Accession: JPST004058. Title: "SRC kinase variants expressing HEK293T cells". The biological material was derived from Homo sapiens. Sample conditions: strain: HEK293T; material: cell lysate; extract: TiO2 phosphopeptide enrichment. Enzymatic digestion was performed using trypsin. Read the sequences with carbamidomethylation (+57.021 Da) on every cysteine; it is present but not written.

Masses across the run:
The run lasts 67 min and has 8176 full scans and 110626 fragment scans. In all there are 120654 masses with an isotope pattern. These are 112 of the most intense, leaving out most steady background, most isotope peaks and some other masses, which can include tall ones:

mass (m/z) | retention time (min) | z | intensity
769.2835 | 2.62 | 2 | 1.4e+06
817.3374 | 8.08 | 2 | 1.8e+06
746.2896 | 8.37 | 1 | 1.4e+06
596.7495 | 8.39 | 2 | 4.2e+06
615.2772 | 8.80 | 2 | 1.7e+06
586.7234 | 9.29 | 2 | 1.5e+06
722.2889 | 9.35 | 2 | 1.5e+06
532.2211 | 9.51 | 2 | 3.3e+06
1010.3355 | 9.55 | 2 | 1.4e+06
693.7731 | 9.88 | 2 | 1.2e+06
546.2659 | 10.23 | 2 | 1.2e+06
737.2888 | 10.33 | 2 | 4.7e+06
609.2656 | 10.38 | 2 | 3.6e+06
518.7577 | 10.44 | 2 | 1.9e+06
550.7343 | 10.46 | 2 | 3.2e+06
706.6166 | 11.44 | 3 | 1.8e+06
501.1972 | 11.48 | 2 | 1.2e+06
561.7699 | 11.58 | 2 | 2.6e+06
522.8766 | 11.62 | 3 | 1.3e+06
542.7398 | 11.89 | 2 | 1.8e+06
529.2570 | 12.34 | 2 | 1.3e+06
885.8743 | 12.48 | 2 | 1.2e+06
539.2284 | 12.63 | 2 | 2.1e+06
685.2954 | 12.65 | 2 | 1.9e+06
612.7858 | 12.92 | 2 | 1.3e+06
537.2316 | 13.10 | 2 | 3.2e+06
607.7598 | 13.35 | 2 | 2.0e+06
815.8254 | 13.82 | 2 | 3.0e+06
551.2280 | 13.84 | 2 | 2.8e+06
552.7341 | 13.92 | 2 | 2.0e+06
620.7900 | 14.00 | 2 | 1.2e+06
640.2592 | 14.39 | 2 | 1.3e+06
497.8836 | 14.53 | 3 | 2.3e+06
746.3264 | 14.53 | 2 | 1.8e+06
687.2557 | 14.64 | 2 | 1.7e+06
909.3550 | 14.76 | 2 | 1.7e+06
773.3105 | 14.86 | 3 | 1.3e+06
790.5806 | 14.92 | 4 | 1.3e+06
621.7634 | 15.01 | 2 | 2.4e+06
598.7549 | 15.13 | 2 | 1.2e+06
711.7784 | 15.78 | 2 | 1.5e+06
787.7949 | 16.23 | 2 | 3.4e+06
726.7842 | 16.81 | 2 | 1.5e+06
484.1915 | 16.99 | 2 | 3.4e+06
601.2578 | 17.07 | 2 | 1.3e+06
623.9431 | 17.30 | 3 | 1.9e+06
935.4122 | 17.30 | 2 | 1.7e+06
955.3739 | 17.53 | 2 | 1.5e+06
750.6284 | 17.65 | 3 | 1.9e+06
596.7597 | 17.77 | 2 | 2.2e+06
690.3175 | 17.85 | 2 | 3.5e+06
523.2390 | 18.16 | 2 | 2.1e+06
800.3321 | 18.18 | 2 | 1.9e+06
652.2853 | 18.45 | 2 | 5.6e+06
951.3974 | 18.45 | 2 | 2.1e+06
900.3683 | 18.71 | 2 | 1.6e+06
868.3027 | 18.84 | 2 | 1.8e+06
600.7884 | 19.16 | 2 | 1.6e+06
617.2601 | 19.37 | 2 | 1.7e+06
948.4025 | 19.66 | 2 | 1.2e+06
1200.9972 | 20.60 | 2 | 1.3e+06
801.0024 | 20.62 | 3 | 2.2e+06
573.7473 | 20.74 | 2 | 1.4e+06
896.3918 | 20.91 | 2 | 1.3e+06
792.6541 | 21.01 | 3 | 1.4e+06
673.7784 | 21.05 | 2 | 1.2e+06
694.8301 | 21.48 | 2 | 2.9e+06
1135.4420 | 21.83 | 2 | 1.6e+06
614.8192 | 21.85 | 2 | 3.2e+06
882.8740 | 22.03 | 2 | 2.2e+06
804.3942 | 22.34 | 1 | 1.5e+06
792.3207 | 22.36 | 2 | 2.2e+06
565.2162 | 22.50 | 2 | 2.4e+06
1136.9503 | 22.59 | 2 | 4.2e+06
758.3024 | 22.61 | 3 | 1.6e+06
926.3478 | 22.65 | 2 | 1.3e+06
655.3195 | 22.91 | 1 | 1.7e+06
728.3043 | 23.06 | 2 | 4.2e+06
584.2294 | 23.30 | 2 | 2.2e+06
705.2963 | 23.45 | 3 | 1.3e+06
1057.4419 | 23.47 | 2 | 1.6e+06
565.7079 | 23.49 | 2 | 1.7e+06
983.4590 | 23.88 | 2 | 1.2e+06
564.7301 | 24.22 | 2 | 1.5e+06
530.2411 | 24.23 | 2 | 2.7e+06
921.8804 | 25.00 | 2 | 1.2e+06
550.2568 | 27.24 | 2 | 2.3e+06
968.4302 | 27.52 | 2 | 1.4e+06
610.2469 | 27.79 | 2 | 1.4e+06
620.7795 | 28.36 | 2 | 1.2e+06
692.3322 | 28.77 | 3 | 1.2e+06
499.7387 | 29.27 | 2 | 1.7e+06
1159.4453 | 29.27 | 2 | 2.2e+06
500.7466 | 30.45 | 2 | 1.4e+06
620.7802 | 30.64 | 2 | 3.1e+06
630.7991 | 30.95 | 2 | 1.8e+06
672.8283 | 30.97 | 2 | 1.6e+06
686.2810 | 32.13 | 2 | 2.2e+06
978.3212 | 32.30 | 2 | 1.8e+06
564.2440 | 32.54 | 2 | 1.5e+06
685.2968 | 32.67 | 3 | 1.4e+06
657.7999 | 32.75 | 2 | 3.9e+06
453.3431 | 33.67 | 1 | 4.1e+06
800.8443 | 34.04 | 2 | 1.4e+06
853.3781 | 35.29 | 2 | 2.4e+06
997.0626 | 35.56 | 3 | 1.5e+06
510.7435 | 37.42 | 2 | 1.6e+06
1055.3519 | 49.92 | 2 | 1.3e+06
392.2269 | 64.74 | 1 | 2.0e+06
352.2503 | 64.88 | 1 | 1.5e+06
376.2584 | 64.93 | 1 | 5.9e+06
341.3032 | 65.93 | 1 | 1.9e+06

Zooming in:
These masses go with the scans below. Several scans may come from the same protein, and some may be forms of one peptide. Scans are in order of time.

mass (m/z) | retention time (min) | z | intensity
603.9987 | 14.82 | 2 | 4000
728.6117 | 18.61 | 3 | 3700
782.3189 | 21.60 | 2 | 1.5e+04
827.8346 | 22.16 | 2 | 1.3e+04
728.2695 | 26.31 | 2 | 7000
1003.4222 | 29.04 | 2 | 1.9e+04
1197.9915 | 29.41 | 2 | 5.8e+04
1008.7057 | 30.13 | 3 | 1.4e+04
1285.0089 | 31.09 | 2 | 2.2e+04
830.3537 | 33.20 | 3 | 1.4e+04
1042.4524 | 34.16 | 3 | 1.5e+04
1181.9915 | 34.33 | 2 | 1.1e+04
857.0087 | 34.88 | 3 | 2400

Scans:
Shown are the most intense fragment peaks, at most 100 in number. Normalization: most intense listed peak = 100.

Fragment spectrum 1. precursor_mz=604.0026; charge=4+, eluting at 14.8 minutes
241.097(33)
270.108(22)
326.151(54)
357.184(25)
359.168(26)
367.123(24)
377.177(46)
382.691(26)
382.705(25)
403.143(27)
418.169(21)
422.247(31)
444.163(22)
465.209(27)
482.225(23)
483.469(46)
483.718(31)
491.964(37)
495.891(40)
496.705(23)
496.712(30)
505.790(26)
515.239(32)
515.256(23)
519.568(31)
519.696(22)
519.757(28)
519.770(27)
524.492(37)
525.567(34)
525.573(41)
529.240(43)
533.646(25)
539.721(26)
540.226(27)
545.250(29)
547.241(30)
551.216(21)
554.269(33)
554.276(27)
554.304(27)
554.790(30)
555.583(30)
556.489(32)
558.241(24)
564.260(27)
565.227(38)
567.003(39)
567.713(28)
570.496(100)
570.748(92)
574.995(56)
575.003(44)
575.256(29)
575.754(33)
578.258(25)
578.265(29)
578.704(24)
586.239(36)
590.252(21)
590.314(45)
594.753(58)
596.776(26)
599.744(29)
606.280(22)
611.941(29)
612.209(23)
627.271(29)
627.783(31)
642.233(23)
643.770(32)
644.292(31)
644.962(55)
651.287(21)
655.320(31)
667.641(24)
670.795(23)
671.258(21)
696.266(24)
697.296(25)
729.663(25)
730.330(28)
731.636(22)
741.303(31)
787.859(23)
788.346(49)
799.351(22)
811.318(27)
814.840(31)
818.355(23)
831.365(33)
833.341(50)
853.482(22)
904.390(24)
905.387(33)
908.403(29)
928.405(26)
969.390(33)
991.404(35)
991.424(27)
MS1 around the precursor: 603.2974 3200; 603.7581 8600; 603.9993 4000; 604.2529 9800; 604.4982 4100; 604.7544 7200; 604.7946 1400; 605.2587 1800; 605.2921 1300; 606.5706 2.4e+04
Sequence: EGES[+79.9663]PTASPHSSATDDLHHSDR
Conf.: 35%
Not ruled out: EGESPT[+79.9663]ASPHSSATDDLHHSDR (30%); EGESPTAS[+79.9663]PHSSATDDLHHSDR (25%)
The peaks do not settle the modification site.
Matched peaks, taking the likeliest candidate:
326.151 y5++
359.168 y3-H2O
377.177 y3
382.691 y6++
525.567 y14+++
578.258 y16+++
599.744 prec-NH3++++
611.941 y17+++
627.271 y11++
644.292 y18+++
651.287 y5
670.795 y12++
741.303 b8-H3PO4
831.365 y15++
908.403 y17-H2O++

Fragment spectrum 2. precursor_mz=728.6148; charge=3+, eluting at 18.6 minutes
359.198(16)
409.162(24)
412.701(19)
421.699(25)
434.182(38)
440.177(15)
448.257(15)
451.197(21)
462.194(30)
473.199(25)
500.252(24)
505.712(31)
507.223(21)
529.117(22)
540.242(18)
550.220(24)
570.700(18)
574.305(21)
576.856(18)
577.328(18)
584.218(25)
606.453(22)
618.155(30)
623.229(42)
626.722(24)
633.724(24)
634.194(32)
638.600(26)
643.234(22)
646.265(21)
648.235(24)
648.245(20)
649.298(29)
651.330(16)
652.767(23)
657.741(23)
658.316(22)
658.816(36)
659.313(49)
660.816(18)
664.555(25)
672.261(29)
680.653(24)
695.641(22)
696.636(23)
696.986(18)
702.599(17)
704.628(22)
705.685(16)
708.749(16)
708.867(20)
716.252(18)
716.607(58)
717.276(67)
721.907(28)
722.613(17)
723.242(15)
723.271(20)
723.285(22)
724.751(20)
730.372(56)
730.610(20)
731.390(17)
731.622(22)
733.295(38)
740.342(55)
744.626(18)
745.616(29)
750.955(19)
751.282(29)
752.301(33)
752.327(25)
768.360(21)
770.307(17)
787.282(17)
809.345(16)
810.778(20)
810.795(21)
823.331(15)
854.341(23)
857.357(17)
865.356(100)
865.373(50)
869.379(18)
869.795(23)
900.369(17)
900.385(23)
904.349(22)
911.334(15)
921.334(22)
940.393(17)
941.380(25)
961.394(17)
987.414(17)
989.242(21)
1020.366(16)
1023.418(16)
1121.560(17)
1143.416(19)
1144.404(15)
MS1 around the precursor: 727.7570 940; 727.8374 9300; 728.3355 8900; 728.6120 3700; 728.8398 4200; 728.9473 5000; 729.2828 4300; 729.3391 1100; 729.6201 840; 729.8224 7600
Sequence: TTRT[+79.9663]PDTSTY[+79.9663]CYETAEK
Conf.: 50%
Not ruled out: T[+79.9663]TRTPDTSTY[+79.9663]CYETAEK (10%); TTRT[+79.9663]PDTS[+79.9663]TYCYETAEK (5%); TT[+79.9663]RTPDTSTY[+79.9663]CYETAEK (5%); other (30%)
The peaks do not settle the modification site.
Matched peaks, taking the likeliest candidate:
359.198 b3
421.699 b8-H3PO4++
633.724 b10-H2O++
657.741 y10-NH3++
722.613 prec-H2O+++
740.342 y6
752.301 b6
900.369 y7
940.393 b8
1023.418 b9-H2O
1143.416 y8

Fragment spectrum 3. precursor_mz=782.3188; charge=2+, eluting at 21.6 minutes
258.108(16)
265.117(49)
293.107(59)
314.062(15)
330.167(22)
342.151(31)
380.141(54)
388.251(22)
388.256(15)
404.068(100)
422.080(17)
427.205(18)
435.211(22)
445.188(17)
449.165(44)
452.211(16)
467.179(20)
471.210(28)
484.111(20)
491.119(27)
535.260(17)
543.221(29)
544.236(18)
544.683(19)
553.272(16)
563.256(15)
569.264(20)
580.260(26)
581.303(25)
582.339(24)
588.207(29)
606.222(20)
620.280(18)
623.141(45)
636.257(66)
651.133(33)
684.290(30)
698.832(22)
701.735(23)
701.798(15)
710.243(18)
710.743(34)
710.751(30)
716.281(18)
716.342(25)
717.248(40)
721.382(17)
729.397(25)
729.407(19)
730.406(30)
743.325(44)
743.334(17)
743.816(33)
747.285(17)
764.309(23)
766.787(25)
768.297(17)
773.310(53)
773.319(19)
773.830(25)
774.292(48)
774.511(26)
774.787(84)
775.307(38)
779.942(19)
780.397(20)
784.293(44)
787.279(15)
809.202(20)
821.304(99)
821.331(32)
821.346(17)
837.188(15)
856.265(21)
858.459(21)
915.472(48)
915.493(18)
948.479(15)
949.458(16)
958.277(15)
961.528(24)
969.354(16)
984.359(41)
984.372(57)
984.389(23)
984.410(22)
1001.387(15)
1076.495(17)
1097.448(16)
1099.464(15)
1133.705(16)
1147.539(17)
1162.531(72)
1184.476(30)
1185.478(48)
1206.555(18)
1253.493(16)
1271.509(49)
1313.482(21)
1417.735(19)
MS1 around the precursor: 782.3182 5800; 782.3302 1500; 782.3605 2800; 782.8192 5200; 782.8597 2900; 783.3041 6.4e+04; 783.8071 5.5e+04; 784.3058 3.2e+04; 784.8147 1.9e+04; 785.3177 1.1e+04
Sequence: YESSLYSQEY[+79.9663]SK
Conf.: 99%
Not ruled out: none in contention
Matched peaks:
265.117 a2
293.107 b2
380.141 b3
449.165 b4-H2O
467.179 b4
580.260 b5
588.207 y4-H2O
606.222 y4
636.257 y10++
717.248 y5-NH3
743.325 b6
773.310 prec-H2O++
821.304 y6
984.372 y7
1097.448 y8
1184.476 y9
1253.493 y10-H2O
1271.509 y10
1313.482 b10-NH3

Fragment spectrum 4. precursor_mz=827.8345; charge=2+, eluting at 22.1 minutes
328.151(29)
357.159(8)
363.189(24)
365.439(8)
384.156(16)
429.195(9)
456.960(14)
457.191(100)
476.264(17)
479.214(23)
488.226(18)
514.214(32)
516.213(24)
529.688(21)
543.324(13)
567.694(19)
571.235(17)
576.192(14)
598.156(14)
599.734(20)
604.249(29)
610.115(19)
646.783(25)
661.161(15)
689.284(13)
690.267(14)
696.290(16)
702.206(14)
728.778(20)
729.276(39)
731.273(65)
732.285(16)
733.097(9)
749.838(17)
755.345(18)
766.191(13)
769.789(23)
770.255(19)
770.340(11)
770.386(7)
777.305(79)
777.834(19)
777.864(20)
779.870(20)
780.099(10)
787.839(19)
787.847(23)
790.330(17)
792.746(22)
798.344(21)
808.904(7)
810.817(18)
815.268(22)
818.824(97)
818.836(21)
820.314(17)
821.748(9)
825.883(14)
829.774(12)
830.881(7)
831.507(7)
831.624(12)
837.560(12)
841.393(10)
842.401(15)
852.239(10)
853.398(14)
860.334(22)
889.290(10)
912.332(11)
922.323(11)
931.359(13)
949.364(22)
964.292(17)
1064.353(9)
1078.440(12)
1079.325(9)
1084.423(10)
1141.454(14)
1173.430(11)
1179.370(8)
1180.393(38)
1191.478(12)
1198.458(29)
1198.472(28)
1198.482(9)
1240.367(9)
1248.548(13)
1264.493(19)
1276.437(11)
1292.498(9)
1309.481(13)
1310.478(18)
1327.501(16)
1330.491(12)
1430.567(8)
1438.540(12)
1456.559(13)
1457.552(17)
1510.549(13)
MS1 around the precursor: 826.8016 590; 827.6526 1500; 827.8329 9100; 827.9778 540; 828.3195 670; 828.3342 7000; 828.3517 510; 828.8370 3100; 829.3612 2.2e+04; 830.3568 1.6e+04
Sequence: TPEEGGY[+79.9663]SYDISEK
Conf.: 98%
Not ruled out: none in contention
Matched peaks:
328.151 b3
363.189 y3
429.195 a4
457.191 b4
476.264 y4
479.214 SYDI internal
514.214 b5
571.235 b6
599.734 y10++
728.778 y12++
777.305 y13++
818.824 prec-H2O++
841.393 y7
1064.353 b9
1084.423 y8
1141.454 y9
1179.370 b10
1198.472 y10
1309.481 y11-H2O
1310.478 y11-NH3
1327.501 y11
1438.540 y12-H2O
1456.559 y12
1457.552 y12 M+1

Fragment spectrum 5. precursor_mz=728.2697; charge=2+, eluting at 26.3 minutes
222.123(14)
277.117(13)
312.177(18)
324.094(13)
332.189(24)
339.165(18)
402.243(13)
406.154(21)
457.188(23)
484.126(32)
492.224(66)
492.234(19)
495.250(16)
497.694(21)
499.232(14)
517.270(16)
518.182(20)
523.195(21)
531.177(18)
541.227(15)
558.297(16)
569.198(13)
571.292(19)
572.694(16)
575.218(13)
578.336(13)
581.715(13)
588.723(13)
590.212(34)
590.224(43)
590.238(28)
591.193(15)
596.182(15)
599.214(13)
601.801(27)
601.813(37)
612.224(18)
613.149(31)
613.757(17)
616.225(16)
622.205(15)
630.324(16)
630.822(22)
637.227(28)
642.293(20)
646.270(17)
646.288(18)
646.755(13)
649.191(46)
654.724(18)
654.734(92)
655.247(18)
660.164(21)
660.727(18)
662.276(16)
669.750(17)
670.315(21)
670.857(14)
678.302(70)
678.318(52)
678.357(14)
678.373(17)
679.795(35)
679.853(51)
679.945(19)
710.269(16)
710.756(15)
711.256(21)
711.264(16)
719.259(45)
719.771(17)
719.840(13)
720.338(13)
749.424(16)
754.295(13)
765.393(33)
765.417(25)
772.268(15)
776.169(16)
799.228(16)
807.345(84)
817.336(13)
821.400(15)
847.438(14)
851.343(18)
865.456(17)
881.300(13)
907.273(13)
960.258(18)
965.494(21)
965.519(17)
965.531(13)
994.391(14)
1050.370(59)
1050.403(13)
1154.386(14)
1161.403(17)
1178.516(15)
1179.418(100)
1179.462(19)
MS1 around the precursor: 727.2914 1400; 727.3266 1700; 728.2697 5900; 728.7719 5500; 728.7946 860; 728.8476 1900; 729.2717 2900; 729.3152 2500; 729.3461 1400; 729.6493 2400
Sequence: FEEY[+79.9663]EWCGQK
Conf.: 99%
Not ruled out: none in contention
Matched peaks:
277.117 b2
332.189 y3
492.224 y4
590.212 y8++
649.191 b4
654.734 y9++
678.302 y5
719.259 prec-H2O++
807.345 y6
1050.370 y7
1161.403 y8-H2O
1179.418 y8

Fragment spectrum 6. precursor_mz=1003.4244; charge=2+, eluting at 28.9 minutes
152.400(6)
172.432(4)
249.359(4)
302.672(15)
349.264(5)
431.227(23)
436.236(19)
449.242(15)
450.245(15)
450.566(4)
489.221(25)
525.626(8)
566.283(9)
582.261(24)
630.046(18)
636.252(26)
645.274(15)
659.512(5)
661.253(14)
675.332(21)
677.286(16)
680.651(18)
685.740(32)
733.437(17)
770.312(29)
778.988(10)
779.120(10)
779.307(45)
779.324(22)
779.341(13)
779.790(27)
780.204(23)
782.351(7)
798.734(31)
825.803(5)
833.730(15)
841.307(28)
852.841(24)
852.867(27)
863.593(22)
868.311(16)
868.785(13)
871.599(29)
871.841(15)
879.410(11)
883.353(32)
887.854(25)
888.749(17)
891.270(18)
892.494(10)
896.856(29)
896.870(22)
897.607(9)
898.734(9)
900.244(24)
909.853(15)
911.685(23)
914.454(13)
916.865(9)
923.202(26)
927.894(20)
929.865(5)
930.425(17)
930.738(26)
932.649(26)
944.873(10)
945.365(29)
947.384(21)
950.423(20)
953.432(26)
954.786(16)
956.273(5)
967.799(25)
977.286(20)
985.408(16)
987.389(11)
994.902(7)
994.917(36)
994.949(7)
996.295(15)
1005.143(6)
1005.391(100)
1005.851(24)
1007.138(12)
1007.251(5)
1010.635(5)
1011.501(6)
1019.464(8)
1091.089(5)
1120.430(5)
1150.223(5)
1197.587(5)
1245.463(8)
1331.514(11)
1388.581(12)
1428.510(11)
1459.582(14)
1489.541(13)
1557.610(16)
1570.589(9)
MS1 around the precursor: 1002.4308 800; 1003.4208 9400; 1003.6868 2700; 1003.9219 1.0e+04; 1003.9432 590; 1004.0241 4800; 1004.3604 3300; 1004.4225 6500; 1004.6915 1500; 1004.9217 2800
Sequence: ITSFPESEGY[+79.9663]SYETSTK
Conf.: 45%
Not ruled out: ITSFPESEGYSY[+79.9663]ETSTK (35%); other (20%)
The peaks do not settle the modification site.
Matched peaks, taking the likeliest candidate:
431.227 b4-H2O
449.242 b4
675.332 b6
779.307 y13++
852.841 y14++
887.854 y15-NH3++
930.425 b9-H2O
994.902 prec-NH3++
1331.514 y11
1557.610 y13
1570.589 b13

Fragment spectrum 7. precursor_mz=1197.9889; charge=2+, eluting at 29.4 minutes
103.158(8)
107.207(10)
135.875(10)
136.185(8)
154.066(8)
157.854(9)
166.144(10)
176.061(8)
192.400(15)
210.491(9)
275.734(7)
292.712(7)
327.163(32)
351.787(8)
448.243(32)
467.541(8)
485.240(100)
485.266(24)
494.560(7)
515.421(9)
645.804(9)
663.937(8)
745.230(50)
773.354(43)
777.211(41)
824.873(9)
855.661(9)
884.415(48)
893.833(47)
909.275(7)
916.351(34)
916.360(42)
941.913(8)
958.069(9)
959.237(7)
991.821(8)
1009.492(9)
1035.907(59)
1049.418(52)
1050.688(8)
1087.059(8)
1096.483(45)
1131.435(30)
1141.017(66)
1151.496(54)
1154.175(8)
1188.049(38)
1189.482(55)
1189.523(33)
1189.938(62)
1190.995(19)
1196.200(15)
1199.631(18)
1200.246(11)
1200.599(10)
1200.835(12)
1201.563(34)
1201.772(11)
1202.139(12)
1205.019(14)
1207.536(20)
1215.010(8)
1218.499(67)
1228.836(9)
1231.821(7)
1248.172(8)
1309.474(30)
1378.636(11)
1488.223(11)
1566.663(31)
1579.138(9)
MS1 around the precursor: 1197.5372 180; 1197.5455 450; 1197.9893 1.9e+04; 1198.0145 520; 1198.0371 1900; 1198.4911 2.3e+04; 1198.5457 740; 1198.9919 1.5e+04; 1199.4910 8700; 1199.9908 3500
Sequence: TPQASTY[+79.9663]SYETSDLCYTAEK
Conf.: 90%
Not ruled out: none in contention
Matched peaks:
327.163 b3
448.243 y4
485.240 b5
884.415 y7
916.351 b8
1189.482 prec-NH3++
1309.474 b11
1566.663 y13

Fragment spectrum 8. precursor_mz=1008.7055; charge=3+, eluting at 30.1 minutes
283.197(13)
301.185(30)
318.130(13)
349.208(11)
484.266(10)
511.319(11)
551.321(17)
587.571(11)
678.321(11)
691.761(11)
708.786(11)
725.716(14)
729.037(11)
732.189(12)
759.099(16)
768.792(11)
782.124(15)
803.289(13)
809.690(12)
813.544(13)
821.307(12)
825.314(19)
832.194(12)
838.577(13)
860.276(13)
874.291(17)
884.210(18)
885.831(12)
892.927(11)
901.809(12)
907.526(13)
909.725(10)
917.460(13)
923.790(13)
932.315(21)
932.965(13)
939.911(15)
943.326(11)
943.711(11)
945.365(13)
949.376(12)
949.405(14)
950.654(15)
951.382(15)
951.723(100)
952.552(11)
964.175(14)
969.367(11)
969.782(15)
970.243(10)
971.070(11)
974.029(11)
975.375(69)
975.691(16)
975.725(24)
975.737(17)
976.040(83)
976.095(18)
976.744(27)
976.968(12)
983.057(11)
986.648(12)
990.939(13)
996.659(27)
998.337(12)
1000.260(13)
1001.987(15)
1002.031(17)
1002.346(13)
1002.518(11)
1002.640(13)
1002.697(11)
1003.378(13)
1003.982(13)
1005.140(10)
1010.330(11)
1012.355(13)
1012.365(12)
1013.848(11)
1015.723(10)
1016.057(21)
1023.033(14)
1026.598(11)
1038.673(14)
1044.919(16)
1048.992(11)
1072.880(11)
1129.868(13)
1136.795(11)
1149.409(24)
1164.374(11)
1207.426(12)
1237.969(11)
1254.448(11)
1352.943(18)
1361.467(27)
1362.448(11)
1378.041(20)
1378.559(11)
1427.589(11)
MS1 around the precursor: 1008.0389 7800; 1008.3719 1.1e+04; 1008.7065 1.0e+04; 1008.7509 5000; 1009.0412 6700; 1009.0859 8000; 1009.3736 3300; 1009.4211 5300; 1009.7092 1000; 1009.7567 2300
Sequence: unidentified

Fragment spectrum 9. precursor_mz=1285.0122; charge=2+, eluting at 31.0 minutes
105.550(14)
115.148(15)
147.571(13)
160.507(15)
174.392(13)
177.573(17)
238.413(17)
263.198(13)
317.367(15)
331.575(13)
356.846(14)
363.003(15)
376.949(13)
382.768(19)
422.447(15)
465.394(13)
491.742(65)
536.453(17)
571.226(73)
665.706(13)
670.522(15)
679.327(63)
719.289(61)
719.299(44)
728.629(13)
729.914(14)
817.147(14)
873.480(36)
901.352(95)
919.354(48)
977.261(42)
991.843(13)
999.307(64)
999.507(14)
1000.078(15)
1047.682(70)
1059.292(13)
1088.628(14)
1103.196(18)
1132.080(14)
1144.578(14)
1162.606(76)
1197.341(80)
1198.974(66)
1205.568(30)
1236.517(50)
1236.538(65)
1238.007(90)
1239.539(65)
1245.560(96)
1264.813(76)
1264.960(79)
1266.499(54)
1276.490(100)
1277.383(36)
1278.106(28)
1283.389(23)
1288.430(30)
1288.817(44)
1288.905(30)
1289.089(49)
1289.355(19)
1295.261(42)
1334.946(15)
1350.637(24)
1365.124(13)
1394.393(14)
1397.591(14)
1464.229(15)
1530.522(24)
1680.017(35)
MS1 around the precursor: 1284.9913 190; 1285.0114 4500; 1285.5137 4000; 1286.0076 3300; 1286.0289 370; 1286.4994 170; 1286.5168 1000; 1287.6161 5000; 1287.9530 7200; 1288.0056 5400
Sequence: TATCHS[+79.9663]SSSPPIDAASAEPY[+79.9663]GFR
Conf.: 30%
Not ruled out: TATCHSSSS[+79.9663]PPIDAASAEPY[+79.9663]GFR (10%); TATCHSS[+79.9663]SSPPIDAASAEPY[+79.9663]GFR (10%); TATCHSSS[+79.9663]SPPIDAASAEPY[+79.9663]GFR (10%); other (40%)
The peaks do not settle the modification site.
Matched peaks, taking the likeliest candidate:
571.226 b5
719.289 y5
901.352 b9-H3PO4
919.354 y7
999.307 b9
1198.974 y21++
1276.490 prec-NH3++

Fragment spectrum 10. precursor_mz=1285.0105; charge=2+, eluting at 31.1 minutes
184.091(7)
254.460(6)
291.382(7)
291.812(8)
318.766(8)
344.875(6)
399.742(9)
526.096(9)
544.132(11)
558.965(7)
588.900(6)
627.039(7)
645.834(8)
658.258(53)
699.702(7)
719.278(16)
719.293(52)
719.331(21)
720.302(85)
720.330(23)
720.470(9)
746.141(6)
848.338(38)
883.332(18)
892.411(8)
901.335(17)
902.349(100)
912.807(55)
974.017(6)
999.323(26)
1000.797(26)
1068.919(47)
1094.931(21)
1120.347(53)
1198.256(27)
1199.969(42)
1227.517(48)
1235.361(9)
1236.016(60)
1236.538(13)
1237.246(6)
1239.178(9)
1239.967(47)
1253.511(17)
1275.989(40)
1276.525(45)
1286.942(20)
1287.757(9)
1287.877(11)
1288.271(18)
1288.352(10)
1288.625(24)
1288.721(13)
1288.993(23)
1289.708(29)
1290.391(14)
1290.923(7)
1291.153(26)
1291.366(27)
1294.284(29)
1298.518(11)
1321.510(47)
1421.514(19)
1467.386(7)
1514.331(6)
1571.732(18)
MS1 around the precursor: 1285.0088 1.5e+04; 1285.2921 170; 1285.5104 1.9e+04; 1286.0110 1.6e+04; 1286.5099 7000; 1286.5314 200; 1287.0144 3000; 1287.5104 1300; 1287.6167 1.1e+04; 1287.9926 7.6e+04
Sequence: TATCHSS[+79.9663]SSPPIDAASAEPY[+79.9663]GFR
Conf.: 20%
Not ruled out: TATCHSSS[+79.9663]SPPIDAASAEPY[+79.9663]GFR (15%); TATCHSSSS[+79.9663]PPIDAASAEPY[+79.9663]GFR (15%); other (50%)
The peaks do not settle the modification site.
Matched peaks, taking the likeliest candidate:
658.258 b6
719.293 y5
848.338 y6
901.335 b9-H3PO4
902.349 y7-NH3
999.323 b9
1236.016 prec-H3PO4++
1275.989 prec-H2O++
1421.514 b13

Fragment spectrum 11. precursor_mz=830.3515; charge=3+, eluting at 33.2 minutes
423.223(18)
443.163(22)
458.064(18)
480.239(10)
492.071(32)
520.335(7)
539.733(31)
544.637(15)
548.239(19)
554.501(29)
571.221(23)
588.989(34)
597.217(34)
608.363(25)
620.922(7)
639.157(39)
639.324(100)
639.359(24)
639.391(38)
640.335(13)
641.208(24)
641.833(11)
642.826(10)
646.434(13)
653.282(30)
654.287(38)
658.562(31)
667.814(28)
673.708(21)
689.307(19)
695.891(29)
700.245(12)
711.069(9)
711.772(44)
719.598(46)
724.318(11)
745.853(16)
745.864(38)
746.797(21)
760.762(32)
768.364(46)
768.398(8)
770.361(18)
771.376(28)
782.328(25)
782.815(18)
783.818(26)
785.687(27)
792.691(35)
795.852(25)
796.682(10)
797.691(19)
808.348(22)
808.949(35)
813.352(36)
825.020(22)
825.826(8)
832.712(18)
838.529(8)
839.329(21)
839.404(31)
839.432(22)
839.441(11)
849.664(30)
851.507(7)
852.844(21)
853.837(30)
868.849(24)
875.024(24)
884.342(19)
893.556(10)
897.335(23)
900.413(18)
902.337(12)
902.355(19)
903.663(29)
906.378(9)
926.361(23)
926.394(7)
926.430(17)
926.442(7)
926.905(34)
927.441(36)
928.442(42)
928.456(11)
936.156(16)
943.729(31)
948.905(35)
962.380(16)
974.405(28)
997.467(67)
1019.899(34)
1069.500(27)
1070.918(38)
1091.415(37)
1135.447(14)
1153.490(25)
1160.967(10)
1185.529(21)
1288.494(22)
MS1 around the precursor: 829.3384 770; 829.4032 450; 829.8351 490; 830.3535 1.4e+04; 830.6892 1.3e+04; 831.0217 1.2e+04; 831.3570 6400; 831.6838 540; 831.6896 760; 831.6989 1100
Sequence: TATCHSSSS[+79.9663]PPIDAASAEPYGFR
Conf.: 35%
Not ruled out: TATCHS[+79.9663]SSSPPIDAASAEPYGFR (20%); TATCHSS[+79.9663]SSPPIDAASAEPYGFR (10%); TATCHSSS[+79.9663]SPPIDAASAEPYGFR (10%); other (25%)
The peaks do not settle the modification site.
Matched peaks, taking the likeliest candidate:
548.239 b11-H3PO4++
571.221 b5
597.217 b11++
639.324 y5
745.864 y14++
746.797 b14++
768.364 y6
797.691 prec-H3PO4+++
825.826 b16++
839.404 y7
926.442 y8
974.405 b19++
997.467 y9
1288.494 b12-H2O

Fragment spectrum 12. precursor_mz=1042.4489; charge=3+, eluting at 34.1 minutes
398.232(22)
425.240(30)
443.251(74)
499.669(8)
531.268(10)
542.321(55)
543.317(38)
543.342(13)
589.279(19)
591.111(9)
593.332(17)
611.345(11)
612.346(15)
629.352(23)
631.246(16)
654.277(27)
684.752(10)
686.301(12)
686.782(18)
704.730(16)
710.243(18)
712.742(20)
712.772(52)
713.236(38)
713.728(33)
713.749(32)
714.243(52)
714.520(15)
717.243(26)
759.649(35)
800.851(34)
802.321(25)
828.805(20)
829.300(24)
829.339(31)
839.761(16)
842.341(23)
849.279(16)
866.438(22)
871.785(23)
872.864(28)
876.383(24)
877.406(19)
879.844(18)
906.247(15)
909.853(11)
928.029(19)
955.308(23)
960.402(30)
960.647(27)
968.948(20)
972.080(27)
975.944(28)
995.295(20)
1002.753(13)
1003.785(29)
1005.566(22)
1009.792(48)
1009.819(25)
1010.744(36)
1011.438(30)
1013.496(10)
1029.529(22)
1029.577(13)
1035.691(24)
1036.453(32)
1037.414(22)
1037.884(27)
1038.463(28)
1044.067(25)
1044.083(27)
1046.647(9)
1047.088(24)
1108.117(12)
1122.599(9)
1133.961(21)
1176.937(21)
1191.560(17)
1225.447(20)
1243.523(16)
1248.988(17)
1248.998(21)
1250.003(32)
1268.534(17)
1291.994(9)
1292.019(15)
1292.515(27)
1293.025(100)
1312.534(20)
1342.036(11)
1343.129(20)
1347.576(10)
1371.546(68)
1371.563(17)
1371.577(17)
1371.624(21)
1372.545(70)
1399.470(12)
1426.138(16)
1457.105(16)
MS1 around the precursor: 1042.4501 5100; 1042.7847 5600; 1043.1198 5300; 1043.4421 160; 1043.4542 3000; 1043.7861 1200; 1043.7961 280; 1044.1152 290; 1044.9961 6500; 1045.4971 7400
Sequence: TLEVVSPSQSVTGSAGHTPYY[+79.9663]QS[+79.9663]PTDEK
Conf.: 20%
Not ruled out: TLEVVSPSQSVTGSAGHTPY[+79.9663]YQS[+79.9663]PTDEK (10%); TLEVVSPSQSVTGSAGHT[+79.9663]PYYQS[+79.9663]PTDEK (10%); other (60%)
The peaks do not settle the modification site.
Matched peaks, taking the likeliest candidate:
425.240 b4-H2O
443.251 b4
542.321 b5
589.279 y5
611.345 b6-H2O
629.352 b6
1009.792 prec-H3PO4+++
1036.453 prec-H2O+++
1243.523 y23-H3PO4++
1248.998 y22++
1292.515 y23++
1342.036 y24++

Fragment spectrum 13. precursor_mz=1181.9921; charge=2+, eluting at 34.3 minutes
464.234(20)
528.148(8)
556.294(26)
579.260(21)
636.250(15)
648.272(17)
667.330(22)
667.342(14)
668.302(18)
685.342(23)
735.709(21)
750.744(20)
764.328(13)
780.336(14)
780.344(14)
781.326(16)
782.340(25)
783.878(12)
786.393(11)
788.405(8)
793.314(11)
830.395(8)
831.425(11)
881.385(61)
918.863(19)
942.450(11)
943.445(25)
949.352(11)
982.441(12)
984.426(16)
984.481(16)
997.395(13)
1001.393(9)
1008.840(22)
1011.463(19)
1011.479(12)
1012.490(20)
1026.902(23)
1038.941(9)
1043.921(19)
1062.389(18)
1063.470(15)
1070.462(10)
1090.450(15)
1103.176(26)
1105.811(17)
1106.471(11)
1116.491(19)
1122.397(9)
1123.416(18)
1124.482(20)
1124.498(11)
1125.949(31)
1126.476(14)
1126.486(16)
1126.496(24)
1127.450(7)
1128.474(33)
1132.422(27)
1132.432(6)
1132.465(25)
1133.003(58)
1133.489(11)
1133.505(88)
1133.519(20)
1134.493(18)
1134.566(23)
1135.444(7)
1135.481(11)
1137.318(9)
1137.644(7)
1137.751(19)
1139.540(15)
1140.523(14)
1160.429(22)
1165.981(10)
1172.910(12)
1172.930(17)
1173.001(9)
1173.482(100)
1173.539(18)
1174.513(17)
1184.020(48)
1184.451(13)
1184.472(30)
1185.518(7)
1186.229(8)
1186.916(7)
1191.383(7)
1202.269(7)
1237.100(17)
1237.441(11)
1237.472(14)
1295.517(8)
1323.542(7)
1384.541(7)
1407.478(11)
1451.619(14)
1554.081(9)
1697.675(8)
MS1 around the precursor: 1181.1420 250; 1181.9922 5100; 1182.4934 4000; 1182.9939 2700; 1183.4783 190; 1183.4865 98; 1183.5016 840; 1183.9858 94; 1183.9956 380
Sequence: IAELEEEQS[+79.9663]QGSTTNSDWMK
Conf.: 95%
Not ruled out: none in contention
Matched peaks:
464.234 y3
556.294 b5
579.260 y4
667.330 b6-H2O
685.342 b6
780.336 y6
881.385 y7
942.450 b8
982.441 y8
1011.463 b9-H3PO4
1126.486 y10
1133.003 prec-H3PO4++
1133.505 prec-H3PO4++ M+1
1173.482 prec-NH3++
1451.619 y13-H3PO4

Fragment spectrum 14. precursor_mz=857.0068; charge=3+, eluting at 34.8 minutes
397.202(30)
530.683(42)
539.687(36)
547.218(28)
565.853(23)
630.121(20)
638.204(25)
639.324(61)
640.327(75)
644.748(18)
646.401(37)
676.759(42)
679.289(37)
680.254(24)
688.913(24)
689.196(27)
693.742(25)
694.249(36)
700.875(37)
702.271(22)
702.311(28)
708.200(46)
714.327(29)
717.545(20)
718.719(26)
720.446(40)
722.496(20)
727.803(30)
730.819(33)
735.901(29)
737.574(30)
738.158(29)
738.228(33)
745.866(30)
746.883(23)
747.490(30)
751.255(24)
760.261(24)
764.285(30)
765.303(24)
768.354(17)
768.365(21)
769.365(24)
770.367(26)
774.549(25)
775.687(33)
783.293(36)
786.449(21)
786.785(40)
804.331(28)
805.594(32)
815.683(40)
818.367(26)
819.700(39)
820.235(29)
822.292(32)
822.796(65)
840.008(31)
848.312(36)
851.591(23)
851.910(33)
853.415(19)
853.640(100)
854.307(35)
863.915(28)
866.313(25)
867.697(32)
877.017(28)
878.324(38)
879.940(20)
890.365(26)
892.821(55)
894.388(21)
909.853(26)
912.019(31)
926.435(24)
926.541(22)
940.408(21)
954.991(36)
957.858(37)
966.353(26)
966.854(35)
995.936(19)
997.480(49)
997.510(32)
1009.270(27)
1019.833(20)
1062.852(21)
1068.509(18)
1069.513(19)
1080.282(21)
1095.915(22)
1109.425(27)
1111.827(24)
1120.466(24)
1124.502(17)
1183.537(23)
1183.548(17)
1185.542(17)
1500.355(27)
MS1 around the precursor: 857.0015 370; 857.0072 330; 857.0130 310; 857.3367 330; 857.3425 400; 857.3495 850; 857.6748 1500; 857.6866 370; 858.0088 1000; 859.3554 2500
Sequence: TATCHS[+79.9663]SSS[+79.9663]PPIDAASAEPYGFR
Conf.: 25%
Not ruled out: T[+79.9663]ATCHSSSS[+79.9663]PPIDAASAEPYGFR (15%); TAT[+79.9663]CHSSSS[+79.9663]PPIDAASAEPYGFR (15%); TATCHS[+79.9663]SS[+79.9663]SPPIDAASAEPYGFR (5%); other (40%)
The peaks do not settle the modification site.
Matched peaks, taking the likeliest candidate:
539.687 b10-H3PO4++
639.324 y5
644.748 b12-H3PO4++
693.742 b12++
694.249 b12++ M+1
702.271 b13-H3PO4++
738.228 b6
745.866 y14++
751.255 b13++
768.365 y6
822.292 b15++
926.435 y8
997.480 y9
1068.509 y10
1069.513 y10 M+1
1095.915 b20++
1183.537 y11

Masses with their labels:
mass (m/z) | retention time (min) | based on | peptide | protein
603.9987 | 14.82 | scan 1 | EGES[+79.9663]PTASPHSSATDDLHHSDR (site uncertain) | RNF220
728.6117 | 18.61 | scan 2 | TTRT[+79.9663]PDTSTY[+79.9663]CYETAEK (uncertain) | MAP1B, if the peptide is right
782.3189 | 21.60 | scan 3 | YESSLYSQEY[+79.9663]SK | MAP1B
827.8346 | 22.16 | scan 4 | TPEEGGY[+79.9663]SYDISEK | MAP1B
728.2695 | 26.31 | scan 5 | FEEY[+79.9663]EWCGQK | RNF220
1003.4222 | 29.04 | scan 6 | ITSFPESEGY[+79.9663]SYETSTK (only a guess) | MAP1B, if the peptide is right
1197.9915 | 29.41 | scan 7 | TPQASTY[+79.9663]SYETSDLCYTAEK | MAP1B
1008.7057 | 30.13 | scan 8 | unlabelled | -
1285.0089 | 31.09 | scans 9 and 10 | TATCHS[+79.9663]SSSPPIDAASAEPY[+79.9663]GFR (only a guess) | MAP1B, if the peptide is right
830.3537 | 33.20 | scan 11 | TATCHSSSS[+79.9663]PPIDAASAEPYGFR (only a guess) | MAP1B, if the peptide is right
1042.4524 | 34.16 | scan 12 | TLEVVSPSQSVTGSAGHTPYY[+79.9663]QS[+79.9663]PTDEK (only a guess) | MAP1B, if the peptide is right
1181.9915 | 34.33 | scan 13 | IAELEEEQS[+79.9663]QGSTTNSDWMK | MAP1B
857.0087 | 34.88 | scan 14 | TATCHS[+79.9663]SSS[+79.9663]PPIDAASAEPYGFR (only a guess) | MAP1B, if the peptide is right

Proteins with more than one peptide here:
- Scans 1 and 5: 2 peptides of E3 ubiquitin-protein ligase RNF220 (RNF220, Q5VTB9). These scans cover residues 279-300 and 353-362 of its 566 residues.
- Scans 3, 4, 7 and 13: 4 peptides of Microtubule-associated protein 1B (MAP1B, P46821). These scans cover residues 328-347, 1165-1176, 1949-1962 and 2051-2070 of its 2468 residues. Scans 2, 6, 9, 10, 11, 12 and 14 may belong here too.